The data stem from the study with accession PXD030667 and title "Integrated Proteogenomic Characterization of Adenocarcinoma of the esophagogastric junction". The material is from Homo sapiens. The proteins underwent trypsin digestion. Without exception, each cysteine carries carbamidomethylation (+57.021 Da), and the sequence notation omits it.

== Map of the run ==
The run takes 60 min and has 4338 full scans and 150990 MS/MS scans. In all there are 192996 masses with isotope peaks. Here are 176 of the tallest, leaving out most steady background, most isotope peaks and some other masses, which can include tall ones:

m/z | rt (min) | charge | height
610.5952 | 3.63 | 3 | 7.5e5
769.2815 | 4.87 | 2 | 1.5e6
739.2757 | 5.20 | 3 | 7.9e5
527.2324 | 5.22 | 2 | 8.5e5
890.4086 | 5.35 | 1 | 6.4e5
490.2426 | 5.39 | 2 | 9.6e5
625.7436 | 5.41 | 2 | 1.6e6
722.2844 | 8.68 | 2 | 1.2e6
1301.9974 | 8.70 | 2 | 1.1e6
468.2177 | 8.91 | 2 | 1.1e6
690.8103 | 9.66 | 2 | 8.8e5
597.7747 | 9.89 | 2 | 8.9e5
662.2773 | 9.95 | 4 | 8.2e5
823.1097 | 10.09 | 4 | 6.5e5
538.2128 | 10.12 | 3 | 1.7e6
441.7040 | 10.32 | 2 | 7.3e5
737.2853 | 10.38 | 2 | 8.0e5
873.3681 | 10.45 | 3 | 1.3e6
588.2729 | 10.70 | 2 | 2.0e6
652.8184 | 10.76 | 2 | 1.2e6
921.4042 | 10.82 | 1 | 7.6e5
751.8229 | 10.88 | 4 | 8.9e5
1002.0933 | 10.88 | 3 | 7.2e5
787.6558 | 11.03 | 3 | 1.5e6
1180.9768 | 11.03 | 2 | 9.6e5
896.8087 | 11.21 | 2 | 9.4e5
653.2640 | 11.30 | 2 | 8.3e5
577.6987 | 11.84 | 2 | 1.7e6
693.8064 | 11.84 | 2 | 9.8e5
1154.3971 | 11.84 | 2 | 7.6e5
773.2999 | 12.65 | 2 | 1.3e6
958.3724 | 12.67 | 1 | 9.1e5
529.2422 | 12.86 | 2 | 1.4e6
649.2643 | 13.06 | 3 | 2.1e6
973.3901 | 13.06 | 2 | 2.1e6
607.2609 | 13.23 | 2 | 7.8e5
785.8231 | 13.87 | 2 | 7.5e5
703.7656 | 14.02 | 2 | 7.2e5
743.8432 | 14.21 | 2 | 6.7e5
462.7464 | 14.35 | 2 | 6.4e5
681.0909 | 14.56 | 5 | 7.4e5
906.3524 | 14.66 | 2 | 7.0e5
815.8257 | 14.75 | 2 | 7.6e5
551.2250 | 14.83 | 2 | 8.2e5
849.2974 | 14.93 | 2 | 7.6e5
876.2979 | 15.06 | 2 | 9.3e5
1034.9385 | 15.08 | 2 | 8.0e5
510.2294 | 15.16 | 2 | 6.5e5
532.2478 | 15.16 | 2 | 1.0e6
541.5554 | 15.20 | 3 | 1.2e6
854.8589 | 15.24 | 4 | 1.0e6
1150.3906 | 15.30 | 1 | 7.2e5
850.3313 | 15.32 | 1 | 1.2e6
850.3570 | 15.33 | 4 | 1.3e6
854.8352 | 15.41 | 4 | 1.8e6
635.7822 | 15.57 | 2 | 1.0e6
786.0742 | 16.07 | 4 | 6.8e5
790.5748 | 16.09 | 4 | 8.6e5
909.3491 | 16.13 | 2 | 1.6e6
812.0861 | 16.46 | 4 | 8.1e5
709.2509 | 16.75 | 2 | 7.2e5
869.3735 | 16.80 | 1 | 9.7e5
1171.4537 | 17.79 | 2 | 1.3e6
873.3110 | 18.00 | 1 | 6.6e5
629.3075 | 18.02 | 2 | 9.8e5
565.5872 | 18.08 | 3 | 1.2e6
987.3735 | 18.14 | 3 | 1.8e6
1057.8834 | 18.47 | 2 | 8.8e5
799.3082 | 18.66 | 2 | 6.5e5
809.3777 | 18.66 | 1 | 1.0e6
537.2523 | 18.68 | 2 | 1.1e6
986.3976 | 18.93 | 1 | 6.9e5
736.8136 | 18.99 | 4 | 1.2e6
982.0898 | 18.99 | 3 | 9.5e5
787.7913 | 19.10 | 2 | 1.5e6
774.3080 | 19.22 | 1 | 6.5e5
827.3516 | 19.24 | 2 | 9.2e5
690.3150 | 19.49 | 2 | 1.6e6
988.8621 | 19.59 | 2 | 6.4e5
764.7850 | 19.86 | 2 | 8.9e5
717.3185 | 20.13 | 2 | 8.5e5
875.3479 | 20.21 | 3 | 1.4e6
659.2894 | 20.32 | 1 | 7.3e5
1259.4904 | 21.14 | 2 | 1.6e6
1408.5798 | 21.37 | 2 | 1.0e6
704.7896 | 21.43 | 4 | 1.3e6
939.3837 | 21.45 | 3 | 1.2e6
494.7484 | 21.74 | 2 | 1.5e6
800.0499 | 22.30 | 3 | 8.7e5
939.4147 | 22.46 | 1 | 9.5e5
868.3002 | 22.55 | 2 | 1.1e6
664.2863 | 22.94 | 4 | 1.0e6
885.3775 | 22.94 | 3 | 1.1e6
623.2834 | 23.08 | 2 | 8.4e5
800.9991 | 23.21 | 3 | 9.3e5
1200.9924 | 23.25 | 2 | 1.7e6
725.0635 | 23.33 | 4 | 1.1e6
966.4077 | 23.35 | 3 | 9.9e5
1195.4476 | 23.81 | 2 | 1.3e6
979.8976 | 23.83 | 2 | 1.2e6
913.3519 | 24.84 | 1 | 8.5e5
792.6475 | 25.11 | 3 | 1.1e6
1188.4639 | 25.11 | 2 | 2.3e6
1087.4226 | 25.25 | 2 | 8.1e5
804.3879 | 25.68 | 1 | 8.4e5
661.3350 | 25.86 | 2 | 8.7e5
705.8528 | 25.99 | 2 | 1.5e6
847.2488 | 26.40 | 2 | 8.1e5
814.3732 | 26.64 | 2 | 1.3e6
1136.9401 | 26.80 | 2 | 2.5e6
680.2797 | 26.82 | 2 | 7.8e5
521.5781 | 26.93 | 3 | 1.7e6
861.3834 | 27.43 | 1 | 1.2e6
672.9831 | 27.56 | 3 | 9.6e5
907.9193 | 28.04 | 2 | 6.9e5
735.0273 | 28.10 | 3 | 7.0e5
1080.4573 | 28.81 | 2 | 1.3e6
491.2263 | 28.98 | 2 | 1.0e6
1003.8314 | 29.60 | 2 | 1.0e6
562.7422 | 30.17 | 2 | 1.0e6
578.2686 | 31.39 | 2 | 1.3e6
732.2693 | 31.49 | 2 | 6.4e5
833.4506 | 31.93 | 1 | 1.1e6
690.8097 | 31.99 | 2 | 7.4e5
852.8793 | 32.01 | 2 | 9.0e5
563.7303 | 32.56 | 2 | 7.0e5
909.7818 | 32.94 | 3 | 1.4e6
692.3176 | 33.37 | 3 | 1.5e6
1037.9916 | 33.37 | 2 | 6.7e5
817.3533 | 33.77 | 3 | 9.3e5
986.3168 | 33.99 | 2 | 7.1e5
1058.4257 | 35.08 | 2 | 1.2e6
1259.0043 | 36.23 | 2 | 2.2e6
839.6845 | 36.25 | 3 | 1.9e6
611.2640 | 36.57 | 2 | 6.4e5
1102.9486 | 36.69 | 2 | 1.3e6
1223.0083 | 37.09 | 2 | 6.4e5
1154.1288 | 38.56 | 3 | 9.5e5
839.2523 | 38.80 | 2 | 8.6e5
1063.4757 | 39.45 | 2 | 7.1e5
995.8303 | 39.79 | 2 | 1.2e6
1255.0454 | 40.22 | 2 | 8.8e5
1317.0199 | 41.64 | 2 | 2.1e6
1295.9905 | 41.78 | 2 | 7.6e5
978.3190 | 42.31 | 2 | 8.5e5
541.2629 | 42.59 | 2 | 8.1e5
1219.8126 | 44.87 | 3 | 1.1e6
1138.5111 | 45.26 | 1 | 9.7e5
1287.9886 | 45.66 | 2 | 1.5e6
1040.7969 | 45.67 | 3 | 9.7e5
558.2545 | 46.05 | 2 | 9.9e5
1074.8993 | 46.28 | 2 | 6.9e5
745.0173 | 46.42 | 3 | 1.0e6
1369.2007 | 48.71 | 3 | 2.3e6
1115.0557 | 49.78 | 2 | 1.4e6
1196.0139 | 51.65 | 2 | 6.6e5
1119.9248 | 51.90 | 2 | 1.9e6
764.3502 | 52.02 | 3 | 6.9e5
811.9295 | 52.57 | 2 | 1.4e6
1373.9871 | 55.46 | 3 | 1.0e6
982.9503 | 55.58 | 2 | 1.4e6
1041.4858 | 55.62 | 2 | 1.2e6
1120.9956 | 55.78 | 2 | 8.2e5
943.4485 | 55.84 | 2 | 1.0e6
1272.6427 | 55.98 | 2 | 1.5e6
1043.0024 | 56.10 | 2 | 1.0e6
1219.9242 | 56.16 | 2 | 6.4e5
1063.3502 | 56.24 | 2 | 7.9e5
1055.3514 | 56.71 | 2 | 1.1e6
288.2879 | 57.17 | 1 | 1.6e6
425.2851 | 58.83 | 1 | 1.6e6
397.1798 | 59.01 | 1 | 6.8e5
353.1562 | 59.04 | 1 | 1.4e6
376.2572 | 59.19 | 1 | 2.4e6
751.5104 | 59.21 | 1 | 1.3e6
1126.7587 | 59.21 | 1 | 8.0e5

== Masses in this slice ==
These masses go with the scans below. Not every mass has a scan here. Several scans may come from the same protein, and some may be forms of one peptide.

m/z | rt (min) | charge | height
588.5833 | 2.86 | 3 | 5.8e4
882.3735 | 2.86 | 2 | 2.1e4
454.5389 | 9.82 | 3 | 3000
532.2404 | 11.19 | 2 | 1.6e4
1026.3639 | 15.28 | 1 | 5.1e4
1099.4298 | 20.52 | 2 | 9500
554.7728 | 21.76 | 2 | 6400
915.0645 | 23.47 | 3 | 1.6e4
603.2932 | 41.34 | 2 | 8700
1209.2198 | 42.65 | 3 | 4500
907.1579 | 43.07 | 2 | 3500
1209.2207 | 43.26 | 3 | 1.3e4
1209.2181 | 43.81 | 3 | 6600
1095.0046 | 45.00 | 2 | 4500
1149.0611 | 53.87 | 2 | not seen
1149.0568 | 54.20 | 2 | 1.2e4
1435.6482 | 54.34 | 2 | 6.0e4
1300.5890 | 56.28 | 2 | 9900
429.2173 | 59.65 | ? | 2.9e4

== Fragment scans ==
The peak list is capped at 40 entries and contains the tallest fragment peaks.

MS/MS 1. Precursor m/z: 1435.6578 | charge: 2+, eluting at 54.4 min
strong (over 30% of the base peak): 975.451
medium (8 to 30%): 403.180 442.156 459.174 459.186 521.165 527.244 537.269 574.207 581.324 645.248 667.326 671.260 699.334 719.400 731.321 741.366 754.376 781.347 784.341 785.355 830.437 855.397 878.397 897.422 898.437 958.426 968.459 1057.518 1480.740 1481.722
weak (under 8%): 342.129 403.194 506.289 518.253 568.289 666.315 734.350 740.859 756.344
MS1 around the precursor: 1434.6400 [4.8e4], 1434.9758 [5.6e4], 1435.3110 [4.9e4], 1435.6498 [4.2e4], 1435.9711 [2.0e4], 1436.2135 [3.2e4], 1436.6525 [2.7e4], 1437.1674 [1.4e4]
Ion assignments: 537.269 is y5; 666.315 is y6 +E; 781.347 is y7 +D; 878.397 is y8 +P; 975.451 is y9 +P; 1480.740 is y14; 740.859 is y14²⁺; 459.186 is b5; 574.207 is b6 +D; 671.260 is b7 +P; 784.341 is b8 +I; 897.422 is b9 +L; 968.459 is b10 +A; 958.426 is y9-NH3; 442.156 is b5-NH3; 756.344 is a8; 342.129 is int(EDP)
Ranking:
1) AGSNEDPILAPSGT[+79.9663]PPPTIPPDETFGGR	60%
2) AGSNEDPILAPS[+79.9663]GTPPPTIPPDETFGGR	30%

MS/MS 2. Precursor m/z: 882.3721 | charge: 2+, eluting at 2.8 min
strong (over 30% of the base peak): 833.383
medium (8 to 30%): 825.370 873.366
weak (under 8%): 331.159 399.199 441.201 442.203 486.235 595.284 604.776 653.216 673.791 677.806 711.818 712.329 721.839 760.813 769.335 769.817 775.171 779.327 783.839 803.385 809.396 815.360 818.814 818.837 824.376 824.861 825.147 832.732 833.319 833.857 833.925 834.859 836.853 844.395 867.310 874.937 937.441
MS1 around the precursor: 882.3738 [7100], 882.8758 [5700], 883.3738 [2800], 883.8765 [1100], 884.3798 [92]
Ion assignments: 486.235 is y4; 809.396 is y7 +HSV; 937.441 is y8 +Q; 760.813 is y13²⁺; 331.159 is b3 +KDS; 711.818 is y13-H3PO4²⁺; 769.335 is y14-H3PO4²⁺; 441.201 is b4-H2O; 677.806 is b13-H3PO4²⁺; 833.383 is parent-H3PO4²⁺; 873.366 is parent-H2O²⁺
Ranking:
1) KDSQNS[+79.9663]SQHSVSSHR	45%
2) KDSQNSS[+79.9663]QHSVSSHR	40%
3) KDS[+79.9663]QNSSQHSVSSHR	15%

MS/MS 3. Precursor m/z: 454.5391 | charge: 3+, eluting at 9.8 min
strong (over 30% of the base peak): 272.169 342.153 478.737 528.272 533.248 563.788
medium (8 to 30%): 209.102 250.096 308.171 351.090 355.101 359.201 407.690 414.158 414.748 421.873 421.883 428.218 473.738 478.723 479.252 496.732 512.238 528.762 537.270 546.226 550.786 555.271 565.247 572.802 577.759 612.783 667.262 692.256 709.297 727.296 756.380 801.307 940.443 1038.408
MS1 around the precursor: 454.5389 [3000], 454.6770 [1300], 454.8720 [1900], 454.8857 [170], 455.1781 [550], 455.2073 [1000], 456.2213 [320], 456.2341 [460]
Ion assignments: 272.169 is y2 +PR; 612.783 is y10²⁺; 209.102 is b2 +HA; 308.171 is b3 +V; 565.247 is b5 +PC; 478.737 is y8-H3PO4²⁺; 528.272 is y9-H3PO4²⁺; 563.788 is y10-H3PO4²⁺; 496.732 is b9-H3PO4²⁺; 421.883 is parent-H3PO4³⁺; 359.201 is int(TTR)
Ranking:
1) HAVPCTTRS[+79.9663]PR	80%
2) HAVPCT[+79.9663]TRSPR	10%
3) HAVPCTT[+79.9663]RSPR	10%

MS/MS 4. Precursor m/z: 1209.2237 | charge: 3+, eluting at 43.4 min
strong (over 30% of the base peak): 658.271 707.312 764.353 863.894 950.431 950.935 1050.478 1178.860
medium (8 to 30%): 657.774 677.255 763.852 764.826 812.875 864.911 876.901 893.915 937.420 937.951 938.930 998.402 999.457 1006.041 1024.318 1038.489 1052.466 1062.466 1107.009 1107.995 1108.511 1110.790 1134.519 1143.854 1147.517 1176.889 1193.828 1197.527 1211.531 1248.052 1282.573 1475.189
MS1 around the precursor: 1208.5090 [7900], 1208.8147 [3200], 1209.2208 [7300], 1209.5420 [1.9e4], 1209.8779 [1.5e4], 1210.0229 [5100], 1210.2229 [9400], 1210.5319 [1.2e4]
Ion assignments: 1062.466 is y10; 863.894 is y17²⁺; 937.420 is y18²⁺ +F; 1050.478 is y20²⁺ +PE; 1107.009 is y21²⁺ +L; 1475.189 is y28²⁺; 677.255 is b6; 998.402 is b9 +PSH; 657.774 is b12²⁺ +STQ; 707.312 is b13²⁺ +V; 763.852 is b14²⁺ +L; 876.901 is b16²⁺ +PE; 950.431 is b17²⁺ +F; 1147.517 is b21²⁺; 1282.573 is b24²⁺ +AQA; 1038.489 is b19-H2O²⁺; 764.353 is b14²⁺ isotope; 950.935 is b17²⁺ isotope
Ranking:
1) SLHTAS[+79.9663]PSHSTQVLPEFPPAEAQAPDQTDSSGQK	50%
2) S[+79.9663]LHTASPSHSTQVLPEFPPAEAQAPDQTDSSGQK	30%
3) SLHT[+79.9663]ASPSHSTQVLPEFPPAEAQAPDQTDSSGQK	10%

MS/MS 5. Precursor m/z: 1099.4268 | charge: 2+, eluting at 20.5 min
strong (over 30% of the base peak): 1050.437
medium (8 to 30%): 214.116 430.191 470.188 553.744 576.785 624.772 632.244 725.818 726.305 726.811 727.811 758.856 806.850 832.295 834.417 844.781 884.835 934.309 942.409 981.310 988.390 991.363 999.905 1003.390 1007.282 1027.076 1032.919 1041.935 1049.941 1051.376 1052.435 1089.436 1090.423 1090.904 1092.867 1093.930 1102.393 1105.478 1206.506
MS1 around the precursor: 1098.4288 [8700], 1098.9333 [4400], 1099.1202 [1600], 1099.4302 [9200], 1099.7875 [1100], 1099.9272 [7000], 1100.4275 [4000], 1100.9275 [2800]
Ion assignments: 834.417 is y7; 884.835 is y15²⁺; 430.191 is b4; 632.244 is b6 +SD; 1105.478 is y10-H3PO4; 942.409 is y17-H3PO4²⁺; 999.905 is y18-H3PO4²⁺; 1050.437 is parent-H3PO4²⁺; 1090.423 is parent-H2O²⁺; 1090.904 is parent-NH3²⁺
Ranking:
1) TDNVSDFSESS[+79.9663]DSENSNKR	45%
2) TDNVSDFSES[+79.9663]SDSENSNKR	35%

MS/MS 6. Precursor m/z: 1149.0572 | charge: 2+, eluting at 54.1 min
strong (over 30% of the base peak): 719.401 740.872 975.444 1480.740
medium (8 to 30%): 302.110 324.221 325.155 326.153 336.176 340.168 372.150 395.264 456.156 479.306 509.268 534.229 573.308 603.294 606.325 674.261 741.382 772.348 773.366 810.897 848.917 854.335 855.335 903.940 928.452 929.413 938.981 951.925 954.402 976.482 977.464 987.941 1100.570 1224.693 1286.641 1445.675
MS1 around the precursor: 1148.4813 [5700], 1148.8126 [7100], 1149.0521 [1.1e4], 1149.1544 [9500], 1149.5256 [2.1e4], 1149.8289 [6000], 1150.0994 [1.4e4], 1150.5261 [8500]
Ion assignments: 975.444 is y9; 1286.641 is y12 +PTI; 1480.740 is y14 +PP; 740.872 is y14²⁺; 951.925 is y18²⁺; 395.264 is b4; 810.897 is y16-H3PO4²⁺; 719.401 is b8-H3PO4; 1224.693 is b13-H3PO4
Ranking:
1) PILAPSGT[+79.9663]PPPTIPPDETFGGR	45%
2) PILAPS[+79.9663]GTPPPTIPPDETFGGR	15%

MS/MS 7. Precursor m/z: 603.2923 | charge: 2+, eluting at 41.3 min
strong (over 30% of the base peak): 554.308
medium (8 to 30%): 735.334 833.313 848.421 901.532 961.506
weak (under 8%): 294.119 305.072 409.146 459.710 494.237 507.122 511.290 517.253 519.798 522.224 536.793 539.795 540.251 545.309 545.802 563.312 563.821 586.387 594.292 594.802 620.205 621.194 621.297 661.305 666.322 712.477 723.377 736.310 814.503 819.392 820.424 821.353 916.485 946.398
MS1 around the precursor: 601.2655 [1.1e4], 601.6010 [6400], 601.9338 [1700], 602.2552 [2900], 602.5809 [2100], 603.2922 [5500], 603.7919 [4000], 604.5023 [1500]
Ion assignments: 586.387 is y5; 814.503 is y7 +DI; 901.532 is y8 +S; 519.798 is y9²⁺ +H; 507.122 is b4; 620.205 is b5 +I; 833.313 is b7 +VN; 946.398 is b8 +L; 511.290 is y9-NH3²⁺; 294.119 is b3-H3PO4; 409.146 is b4-H3PO4; 522.224 is b5-H3PO4; 621.297 is b6-H3PO4; 735.334 is b7-H3PO4; 848.421 is b8-H3PO4; 961.506 is b9-H3PO4; 554.308 is parent-H3PO4²⁺; 594.292 is parent-H2O²⁺
Ranking:
1) S[+79.9663]HSDIVNLIK	99%

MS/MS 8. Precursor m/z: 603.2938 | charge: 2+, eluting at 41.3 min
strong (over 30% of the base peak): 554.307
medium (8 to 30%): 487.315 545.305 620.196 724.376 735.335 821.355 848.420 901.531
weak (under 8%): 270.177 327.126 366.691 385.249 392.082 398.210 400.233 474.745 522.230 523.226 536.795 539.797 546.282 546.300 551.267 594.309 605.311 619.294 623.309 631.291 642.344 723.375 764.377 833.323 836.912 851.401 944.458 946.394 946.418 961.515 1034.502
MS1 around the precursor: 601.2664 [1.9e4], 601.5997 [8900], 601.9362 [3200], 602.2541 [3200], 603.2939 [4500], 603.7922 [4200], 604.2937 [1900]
Same precursor as scan 7 and at about the same time. The peaks in common include scan 7's b5, b7, b8 and y8.
Ion assignments: 487.315 is y4; 901.531 is y8; 620.196 is b5; 833.323 is b7 +VN; 946.394 is b8 +L; 522.230 is b5-H3PO4; 735.335 is b7-H3PO4; 848.420 is b8-H3PO4; 961.515 is b9-H3PO4; 554.307 is parent-H3PO4²⁺
Ranking:
1) S[+79.9663]HSDIVNLIK	98%

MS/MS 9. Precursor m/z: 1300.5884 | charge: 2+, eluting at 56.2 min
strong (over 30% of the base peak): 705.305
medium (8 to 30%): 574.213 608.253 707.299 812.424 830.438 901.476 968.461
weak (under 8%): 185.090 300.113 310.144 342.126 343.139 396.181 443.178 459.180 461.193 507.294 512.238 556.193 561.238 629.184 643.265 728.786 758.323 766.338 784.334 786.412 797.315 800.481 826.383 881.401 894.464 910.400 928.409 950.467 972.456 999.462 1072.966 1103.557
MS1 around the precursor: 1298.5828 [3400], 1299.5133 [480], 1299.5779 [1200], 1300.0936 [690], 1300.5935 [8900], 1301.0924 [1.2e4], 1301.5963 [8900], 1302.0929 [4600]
Ion assignments: 608.253 is y5; 705.305 is y6 +P; 459.180 is b5; 574.213 is b6 +D; 968.461 is b10; 556.193 is b6-H2O; 766.338 is b8-H2O; 185.090 is int(PS); 342.126 is int(EDP); 443.178 is int(PDET)
Ranking:
1) AGSNEDPILAPSGT[+79.9663]PPPTIPPDETF	80%

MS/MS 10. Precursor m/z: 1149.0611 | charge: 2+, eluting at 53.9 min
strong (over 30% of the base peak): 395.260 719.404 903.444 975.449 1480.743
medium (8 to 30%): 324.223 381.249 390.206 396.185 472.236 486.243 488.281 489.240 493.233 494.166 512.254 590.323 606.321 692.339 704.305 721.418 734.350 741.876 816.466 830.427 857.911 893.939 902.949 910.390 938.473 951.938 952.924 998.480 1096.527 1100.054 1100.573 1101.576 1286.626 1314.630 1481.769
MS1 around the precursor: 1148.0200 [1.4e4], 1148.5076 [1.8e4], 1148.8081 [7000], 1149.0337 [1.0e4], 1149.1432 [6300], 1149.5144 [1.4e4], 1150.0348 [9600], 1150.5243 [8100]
Ion assignments: 975.449 is y9; 1286.626 is y12 +PTI; 692.339 is y13²⁺ +P; 1480.743 is y14 +P; 951.938 is y18²⁺; 324.223 is b3 +PIL; 395.260 is b4 +A; 902.949 is y18-H3PO4²⁺; 938.473 is y19-H3PO4²⁺; 719.404 is b8-H3PO4; 816.466 is b9-H3PO4; 1100.054 is parent-H3PO4²⁺
Ranking:
1) PILAPSGT[+79.9663]PPPTIPPDETFGGR	55%
2) PILAPS[+79.9663]GTPPPTIPPDETFGGR	35%

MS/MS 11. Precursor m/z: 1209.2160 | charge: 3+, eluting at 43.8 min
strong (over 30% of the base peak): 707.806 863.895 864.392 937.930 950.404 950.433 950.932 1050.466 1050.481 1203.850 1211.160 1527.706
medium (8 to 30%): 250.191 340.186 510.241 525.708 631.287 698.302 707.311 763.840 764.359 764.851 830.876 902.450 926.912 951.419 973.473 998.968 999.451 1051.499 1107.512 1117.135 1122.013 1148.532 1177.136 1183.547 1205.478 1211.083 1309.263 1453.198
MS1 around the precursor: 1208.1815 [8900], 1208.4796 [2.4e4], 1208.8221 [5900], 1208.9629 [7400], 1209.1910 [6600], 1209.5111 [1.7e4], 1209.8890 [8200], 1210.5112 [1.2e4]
Ion assignments: 631.287 is y12²⁺; 863.895 is y17²⁺; 1050.481 is y20²⁺ +PEF; 707.311 is b13²⁺; 950.433 is b17²⁺; 998.968 is b18²⁺ +P; 698.302 is b13-H2O²⁺; 340.186 is int(LPE); 864.392 is y17²⁺ isotope; 950.932 is b17²⁺ isotope
Ranking:
1) S[+79.9663]LHTASPSHSTQVLPEFPPAEAQAPDQTDSSGQK	50%
2) SLHTAS[+79.9663]PSHSTQVLPEFPPAEAQAPDQTDSSGQK	5%

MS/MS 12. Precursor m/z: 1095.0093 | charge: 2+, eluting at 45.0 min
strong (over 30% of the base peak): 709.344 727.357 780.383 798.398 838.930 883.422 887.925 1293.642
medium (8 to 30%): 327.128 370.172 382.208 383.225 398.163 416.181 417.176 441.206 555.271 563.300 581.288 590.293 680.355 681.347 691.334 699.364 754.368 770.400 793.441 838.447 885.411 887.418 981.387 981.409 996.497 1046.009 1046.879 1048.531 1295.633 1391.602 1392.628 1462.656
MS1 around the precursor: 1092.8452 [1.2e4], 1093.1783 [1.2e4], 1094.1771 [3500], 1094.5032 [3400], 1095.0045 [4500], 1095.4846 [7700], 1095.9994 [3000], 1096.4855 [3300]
Ion assignments: 981.409 is y8; 1391.602 is y12; 1462.656 is y13 +A; 887.418 is y16²⁺ +PTL; 416.181 is b5; 727.357 is b8 +PTL; 798.398 is b9 +A; 883.422 is y8-H3PO4; 996.497 is y9-H3PO4; 1293.642 is y12-H3PO4; 838.447 is y16-H3PO4²⁺; 327.128 is b4-H2O; 398.163 is b5-H2O; 709.344 is b8-H2O; 780.383 is b9-H2O; 699.364 is a8; 770.400 is a9; 1046.009 is parent-H3PO4²⁺; 383.225 is int(APTL); 887.925 is y16²⁺ isotope
Ranking:
1) GADTAPTLAPEALPS[+79.9663]QGEVER	90%

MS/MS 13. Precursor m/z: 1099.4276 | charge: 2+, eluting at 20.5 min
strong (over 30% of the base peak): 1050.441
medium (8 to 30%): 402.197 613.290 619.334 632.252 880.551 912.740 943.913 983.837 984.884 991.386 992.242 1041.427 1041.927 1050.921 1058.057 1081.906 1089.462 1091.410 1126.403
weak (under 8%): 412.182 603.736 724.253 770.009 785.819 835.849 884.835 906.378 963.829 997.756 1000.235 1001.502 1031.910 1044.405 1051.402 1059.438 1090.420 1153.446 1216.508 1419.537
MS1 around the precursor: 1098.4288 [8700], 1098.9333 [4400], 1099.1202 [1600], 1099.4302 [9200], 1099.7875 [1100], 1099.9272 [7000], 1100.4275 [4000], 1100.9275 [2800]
Ion assignments: 1419.537 is y12; 884.835 is y15²⁺ +SDF; 991.386 is y17²⁺ +NV; 632.252 is b6; 835.849 is y15-H3PO4²⁺; 412.182 is b4-H2O; 1050.441 is parent-H3PO4²⁺; 1090.420 is parent-H2O²⁺
Ranking:
1) TDNVSDFSESSDS[+79.9663]ENSNKR	25%
2) TDNVSDFSESSDSENS[+79.9663]NKR	15%
3) TDNVSDFSESS[+79.9663]DSENSNKR	10%
4) TDNVSDFSES[+79.9663]SDSENSNKR	5%

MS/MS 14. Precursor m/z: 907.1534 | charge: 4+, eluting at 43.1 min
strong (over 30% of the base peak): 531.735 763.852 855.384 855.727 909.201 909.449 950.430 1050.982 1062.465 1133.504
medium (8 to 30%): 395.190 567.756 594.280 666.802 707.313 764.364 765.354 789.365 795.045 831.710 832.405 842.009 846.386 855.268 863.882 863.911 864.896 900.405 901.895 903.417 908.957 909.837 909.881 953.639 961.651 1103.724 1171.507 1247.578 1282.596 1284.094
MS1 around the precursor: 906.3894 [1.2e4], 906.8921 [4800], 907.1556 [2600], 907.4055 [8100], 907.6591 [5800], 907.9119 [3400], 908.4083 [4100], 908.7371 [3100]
Ion assignments: 1062.465 is y10; 531.735 is y10²⁺; 1133.504 is y11 +A; 666.802 is y13²⁺ +AQ; 863.911 is y17²⁺; 707.313 is b13²⁺; 763.852 is b14²⁺ +L; 950.430 is b17²⁺ +PEF; 765.354 is b21³⁺; 831.710 is b23³⁺ +AQ; 1282.596 is b24²⁺ +A; 855.384 is b24³⁺; 395.190 is int(PPAE)
Ranking:
1) SLHTAS[+79.9663]PSHSTQVLPEFPPAEAQAPDQTDSSGQK	30%
2) S[+79.9663]LHTASPSHSTQVLPEFPPAEAQAPDQTDSSGQK	10%
3) SLHTASPS[+79.9663]HSTQVLPEFPPAEAQAPDQTDSSGQK	5%

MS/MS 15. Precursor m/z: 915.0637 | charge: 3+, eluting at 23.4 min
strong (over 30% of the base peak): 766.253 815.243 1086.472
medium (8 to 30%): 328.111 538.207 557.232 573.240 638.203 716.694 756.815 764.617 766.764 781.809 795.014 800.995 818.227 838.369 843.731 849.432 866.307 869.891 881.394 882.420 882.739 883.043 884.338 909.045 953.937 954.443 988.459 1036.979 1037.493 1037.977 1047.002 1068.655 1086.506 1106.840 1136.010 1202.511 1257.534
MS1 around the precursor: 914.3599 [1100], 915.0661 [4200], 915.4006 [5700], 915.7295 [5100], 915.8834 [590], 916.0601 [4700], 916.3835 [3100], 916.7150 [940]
Ion assignments: 869.891 is y16²⁺; 953.937 is y18²⁺ +PA; 838.369 is y23³⁺; 573.240 is b5; 988.459 is y19-H3PO4²⁺; 1036.979 is y20-H3PO4²⁺; 1086.506 is y21-H3PO4²⁺; 328.111 is b3-NH3; 882.420 is parent-H3PO4³⁺; 909.045 is parent-H2O³⁺; 954.443 is y18²⁺ isotope
Ranking:
1) TENEVPS[+79.9663]PASSHHSSNQPASLTEEK	55%

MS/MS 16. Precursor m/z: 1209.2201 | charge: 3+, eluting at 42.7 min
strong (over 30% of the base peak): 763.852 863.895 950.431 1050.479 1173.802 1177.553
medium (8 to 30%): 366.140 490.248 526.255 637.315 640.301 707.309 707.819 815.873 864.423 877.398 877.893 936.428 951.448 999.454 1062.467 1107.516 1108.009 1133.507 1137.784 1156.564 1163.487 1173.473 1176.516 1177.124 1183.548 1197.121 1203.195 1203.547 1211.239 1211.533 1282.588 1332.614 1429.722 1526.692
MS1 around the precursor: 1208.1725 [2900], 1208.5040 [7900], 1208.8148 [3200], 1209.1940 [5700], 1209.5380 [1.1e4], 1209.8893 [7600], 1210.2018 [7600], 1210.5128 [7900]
Ion assignments: 1062.467 is y10; 1133.507 is y11 +A; 1332.614 is y13 +AQ; 863.895 is y17²⁺; 1050.479 is y20²⁺ +PEF; 1156.564 is y22²⁺ +VL; 707.309 is b13²⁺; 1526.692 is b14 +L; 763.852 is b14²⁺; 950.431 is b17²⁺ +PEF; 1282.588 is b24²⁺; 1203.547 is parent-NH3³⁺
Ranking:
1) S[+79.9663]LHTASPSHSTQVLPEFPPAEAQAPDQTDSSGQK	25%
2) SLHTAS[+79.9663]PSHSTQVLPEFPPAEAQAPDQTDSSGQK	20%

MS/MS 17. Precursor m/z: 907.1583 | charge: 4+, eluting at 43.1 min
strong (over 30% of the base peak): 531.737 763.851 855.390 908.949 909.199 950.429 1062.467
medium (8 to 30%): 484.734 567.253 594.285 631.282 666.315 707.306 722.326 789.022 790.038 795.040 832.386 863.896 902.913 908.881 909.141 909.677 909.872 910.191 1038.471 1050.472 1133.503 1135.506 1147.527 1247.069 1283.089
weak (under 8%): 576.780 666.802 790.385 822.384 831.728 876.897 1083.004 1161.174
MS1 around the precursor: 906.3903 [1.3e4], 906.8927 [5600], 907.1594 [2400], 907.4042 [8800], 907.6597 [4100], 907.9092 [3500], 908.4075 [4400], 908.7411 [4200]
Ion assignments: 722.326 is y7; 1062.467 is y10 +PDQ; 531.737 is y10²⁺; 1133.503 is y11 +A; 567.253 is y11²⁺; 631.282 is y12²⁺ +Q; 666.802 is y13²⁺ +A; 863.896 is y17²⁺; 1050.472 is y20²⁺ +PEF; 707.306 is b13²⁺; 763.851 is b14²⁺ +L; 876.897 is b16²⁺ +PE; 950.429 is b17²⁺ +F; 666.315 is b18³⁺ +P; 1083.004 is b20²⁺ +PA; 1147.527 is b21²⁺ +E; 789.022 is b22³⁺ +A; 1247.069 is b23²⁺ +Q; 831.728 is b23³⁺; 855.390 is b24³⁺ +A; 832.386 is y8-H2O; 1038.471 is b19-H2O²⁺; 902.913 is parent-NH3⁴⁺; 594.285 is int(PPAEAQ)
Ranking:
1) SLHTAS[+79.9663]PSHSTQVLPEFPPAEAQAPDQTDSSGQK	55%
2) SLHTASPS[+79.9663]HSTQVLPEFPPAEAQAPDQTDSSGQK	10%
3) S[+79.9663]LHTASPSHSTQVLPEFPPAEAQAPDQTDSSGQK	10%
4) SLHT[+79.9663]ASPSHSTQVLPEFPPAEAQAPDQTDSSGQK	10%

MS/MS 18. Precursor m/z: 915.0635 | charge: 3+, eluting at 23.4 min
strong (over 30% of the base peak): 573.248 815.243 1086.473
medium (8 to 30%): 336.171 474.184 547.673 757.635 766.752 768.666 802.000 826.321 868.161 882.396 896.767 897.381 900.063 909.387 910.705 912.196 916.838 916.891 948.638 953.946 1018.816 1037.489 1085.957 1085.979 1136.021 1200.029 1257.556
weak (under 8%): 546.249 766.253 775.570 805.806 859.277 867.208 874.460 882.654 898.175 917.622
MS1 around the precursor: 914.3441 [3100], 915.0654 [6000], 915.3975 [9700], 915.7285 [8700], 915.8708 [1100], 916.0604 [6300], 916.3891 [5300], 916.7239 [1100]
Ion assignments: 874.460 is y8; 953.946 is y18²⁺; 1085.979 is y20²⁺ +PS[+79.9663]; 1200.029 is y22²⁺ +EV; 474.184 is b4; 573.248 is b5 +V; 805.806 is b15-NH3²⁺; 882.396 is parent-H3PO4³⁺; 909.387 is parent-NH3³⁺
Ranking:
1) TENEVPS[+79.9663]PASSHHSSNQPASLTEEK	45%
2) TENEVPSPASSHHSS[+79.9663]NQPASLTEEK	5%

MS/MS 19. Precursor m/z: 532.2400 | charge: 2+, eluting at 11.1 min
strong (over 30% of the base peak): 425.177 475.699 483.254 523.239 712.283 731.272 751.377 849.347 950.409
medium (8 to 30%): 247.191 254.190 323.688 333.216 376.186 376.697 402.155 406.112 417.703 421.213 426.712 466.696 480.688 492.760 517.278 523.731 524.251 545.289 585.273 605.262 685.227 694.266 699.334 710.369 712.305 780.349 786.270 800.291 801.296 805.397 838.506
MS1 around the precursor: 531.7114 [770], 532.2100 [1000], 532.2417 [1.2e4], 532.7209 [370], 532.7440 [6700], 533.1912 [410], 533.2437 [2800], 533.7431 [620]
Ion assignments: 333.216 is y3 +SVK; 545.289 is y5 +PD; 712.283 is y6 +S[+79.9663]; 849.347 is y7 +H; 425.177 is y7²⁺; 475.699 is y8²⁺ +T; 731.272 is b6; 751.377 is y7-H3PO4; 376.186 is y7-H3PO4²⁺; 426.712 is y8-H3PO4²⁺; 466.696 is y8-H2O²⁺; 421.213 is b4-H3PO4; 800.291 is b7-H2O; 483.254 is parent-H3PO4²⁺; 523.239 is parent-H2O²⁺; 523.731 is parent-NH3²⁺; 406.112 is int(THS[+79.9663])
Ranking:
1) ITHS[+79.9663]PDSVK	99%

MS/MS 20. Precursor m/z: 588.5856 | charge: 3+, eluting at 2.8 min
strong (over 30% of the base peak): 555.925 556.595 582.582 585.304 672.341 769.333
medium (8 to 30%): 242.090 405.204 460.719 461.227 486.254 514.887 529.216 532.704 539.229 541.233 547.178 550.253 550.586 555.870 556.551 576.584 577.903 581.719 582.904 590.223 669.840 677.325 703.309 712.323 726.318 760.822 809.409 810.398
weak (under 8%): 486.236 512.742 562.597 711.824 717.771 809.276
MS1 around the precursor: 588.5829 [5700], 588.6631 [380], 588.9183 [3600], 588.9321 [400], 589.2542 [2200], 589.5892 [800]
Ion assignments: 486.236 is y4; 585.304 is y5 +V; 672.341 is y6 +S; 809.409 is y7 +H; 405.204 is y7²⁺; 512.742 is y9²⁺ +SQ; 677.325 is y12²⁺ +QNS; 760.822 is y13²⁺ +S[+79.9663]; 590.223 is b10²⁺; 460.719 is y8-NH3²⁺; 711.824 is y13-H3PO4²⁺; 769.333 is y14-H3PO4²⁺; 809.276 is b7-H2O; 541.233 is b10-H3PO4²⁺; 581.719 is b10-NH3²⁺; 555.925 is parent-H3PO4³⁺; 582.582 is parent-H2O³⁺; 582.904 is parent-NH3³⁺; 712.323 is y13-H3PO4²⁺ isotope
Ranking:
1) KDS[+79.9663]QNSSQHSVSSHR	50%
2) KDSQNS[+79.9663]SQHSVSSHR	30%
3) KDSQNSS[+79.9663]QHSVSSHR	15%

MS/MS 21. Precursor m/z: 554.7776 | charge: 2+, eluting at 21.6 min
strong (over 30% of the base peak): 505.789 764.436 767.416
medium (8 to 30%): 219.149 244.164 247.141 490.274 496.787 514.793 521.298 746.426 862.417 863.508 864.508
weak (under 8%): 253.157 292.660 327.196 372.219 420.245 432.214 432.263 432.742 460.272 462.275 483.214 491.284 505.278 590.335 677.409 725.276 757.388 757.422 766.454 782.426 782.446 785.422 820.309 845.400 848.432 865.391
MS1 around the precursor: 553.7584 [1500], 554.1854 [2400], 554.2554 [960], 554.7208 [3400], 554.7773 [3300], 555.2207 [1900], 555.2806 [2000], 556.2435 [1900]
Ion assignments: 244.164 is y2 +PK; 862.417 is y7; 247.141 is b2 +FV; 490.274 is b4 +SR; 865.391 is b7 +PPT[+79.9663]; 677.409 is y6-H3PO4; 764.436 is y7-H3PO4; 863.508 is y8-H3PO4; 767.416 is b7-H3PO4; 219.149 is a2; 505.789 is parent-H3PO4²⁺
Ranking:
1) FVSRPPT[+79.9663]PK	99%

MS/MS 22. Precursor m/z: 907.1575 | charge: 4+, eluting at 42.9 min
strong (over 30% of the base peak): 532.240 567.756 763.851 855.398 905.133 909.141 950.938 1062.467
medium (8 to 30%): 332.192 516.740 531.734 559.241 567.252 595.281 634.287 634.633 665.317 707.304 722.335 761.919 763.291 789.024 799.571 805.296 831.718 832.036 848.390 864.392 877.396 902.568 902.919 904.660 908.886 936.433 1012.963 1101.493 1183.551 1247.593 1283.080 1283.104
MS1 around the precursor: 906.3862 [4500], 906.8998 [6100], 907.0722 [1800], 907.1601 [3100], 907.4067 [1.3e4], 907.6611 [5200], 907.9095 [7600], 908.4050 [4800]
Ion assignments: 332.192 is y3 +GQK; 722.335 is y7; 1062.467 is y10 +PDQ; 531.734 is y10²⁺; 567.252 is y11²⁺ +A; 707.304 is b13²⁺; 763.851 is b14²⁺ +L; 789.024 is b22³⁺; 831.718 is b23³⁺ +Q; 855.398 is b24³⁺ +A; 902.919 is parent-NH3⁴⁺
Ranking:
1) SLHTAS[+79.9663]PSHSTQVLPEFPPAEAQAPDQTDSSGQK	25%
2) S[+79.9663]LHTASPSHSTQVLPEFPPAEAQAPDQTDSSGQK	20%
3) SLHTASPS[+79.9663]HSTQVLPEFPPAEAQAPDQTDSSGQK	5%

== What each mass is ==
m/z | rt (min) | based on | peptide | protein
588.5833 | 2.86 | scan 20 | KDS[+79.9663]QNSSQHSVSSHR (site uncertain) | MAGI1
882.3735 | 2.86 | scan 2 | KDSQNS[+79.9663]SQHSVSSHR (site uncertain) | MAGI1
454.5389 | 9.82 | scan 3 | HAVPCTTRS[+79.9663]PR (site uncertain) | MAGI1
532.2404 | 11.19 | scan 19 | ITHS[+79.9663]PDSVK | JMJD1C
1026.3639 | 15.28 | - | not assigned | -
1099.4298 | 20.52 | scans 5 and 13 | TDNVSDFSESS[+79.9663]DSENSNKR (only a guess) | JMJD1C, if the peptide is right
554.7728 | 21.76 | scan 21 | FVSRPPT[+79.9663]PK | JMJD1C
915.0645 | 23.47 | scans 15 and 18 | TENEVPS[+79.9663]PASSHHSSNQPASLTEEK (uncertain) | MAGI1, if the peptide is right
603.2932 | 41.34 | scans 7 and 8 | S[+79.9663]HSDIVNLIK | MAGI1
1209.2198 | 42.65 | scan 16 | S[+79.9663]LHTASPSHSTQVLPEFPPAEAQAPDQTDSSGQK (only a guess) | MAGI1, if the peptide is right
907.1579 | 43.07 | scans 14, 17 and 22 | SLHTAS[+79.9663]PSHSTQVLPEFPPAEAQAPDQTDSSGQK (uncertain) | MAGI1, if the peptide is right
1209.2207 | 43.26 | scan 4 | SLHTAS[+79.9663]PSHSTQVLPEFPPAEAQAPDQTDSSGQK (site uncertain) | MAGI1
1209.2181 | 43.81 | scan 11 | S[+79.9663]LHTASPSHSTQVLPEFPPAEAQAPDQTDSSGQK (uncertain) | MAGI1, if the peptide is right
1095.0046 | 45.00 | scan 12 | GADTAPTLAPEALPS[+79.9663]QGEVER | PELP1
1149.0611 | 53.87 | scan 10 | PILAPSGT[+79.9663]PPPTIPPDETFGGR (site uncertain) | PELP1
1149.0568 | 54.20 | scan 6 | PILAPSGT[+79.9663]PPPTIPPDETFGGR (only a guess) | PELP1, if the peptide is right
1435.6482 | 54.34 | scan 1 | AGSNEDPILAPSGT[+79.9663]PPPTIPPDETFGGR (site uncertain) | PELP1
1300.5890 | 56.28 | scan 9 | AGSNEDPILAPSGT[+79.9663]PPPTIPPDETF (uncertain) | PELP1, if the peptide is right
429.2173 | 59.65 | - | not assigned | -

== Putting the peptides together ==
- Scans 1, 10 and 12: 3 peptides of Proline-, glutamic acid- and leucine-rich protein 1 (PELP1, Q8IZL8). These scans cover residues 732-759 and 1019-1039 of its 1130 residues. Scans 6 and 9 may belong here too.
- Scans 2, 3, 4, 7, 8 and 20: 4 peptides of Membrane-associated guanylate kinase, WW and PDZ domain-containing protein 1 (MAGI1, Q96QZ7). These scans cover residues 140-150, 739-787 and 1071-1080 of its 1491 residues. Scans 11, 14, 15, 16, 17, 18 and 22 may belong here too.
- Scans 19 and 21: 2 peptides of Probable JmjC domain-containing histone demethylation protein 2C (JMJD1C, Q15652). These scans cover residues 499-507 and 649-657 of its 2540 residues. Scans 5 and 13 may belong here too.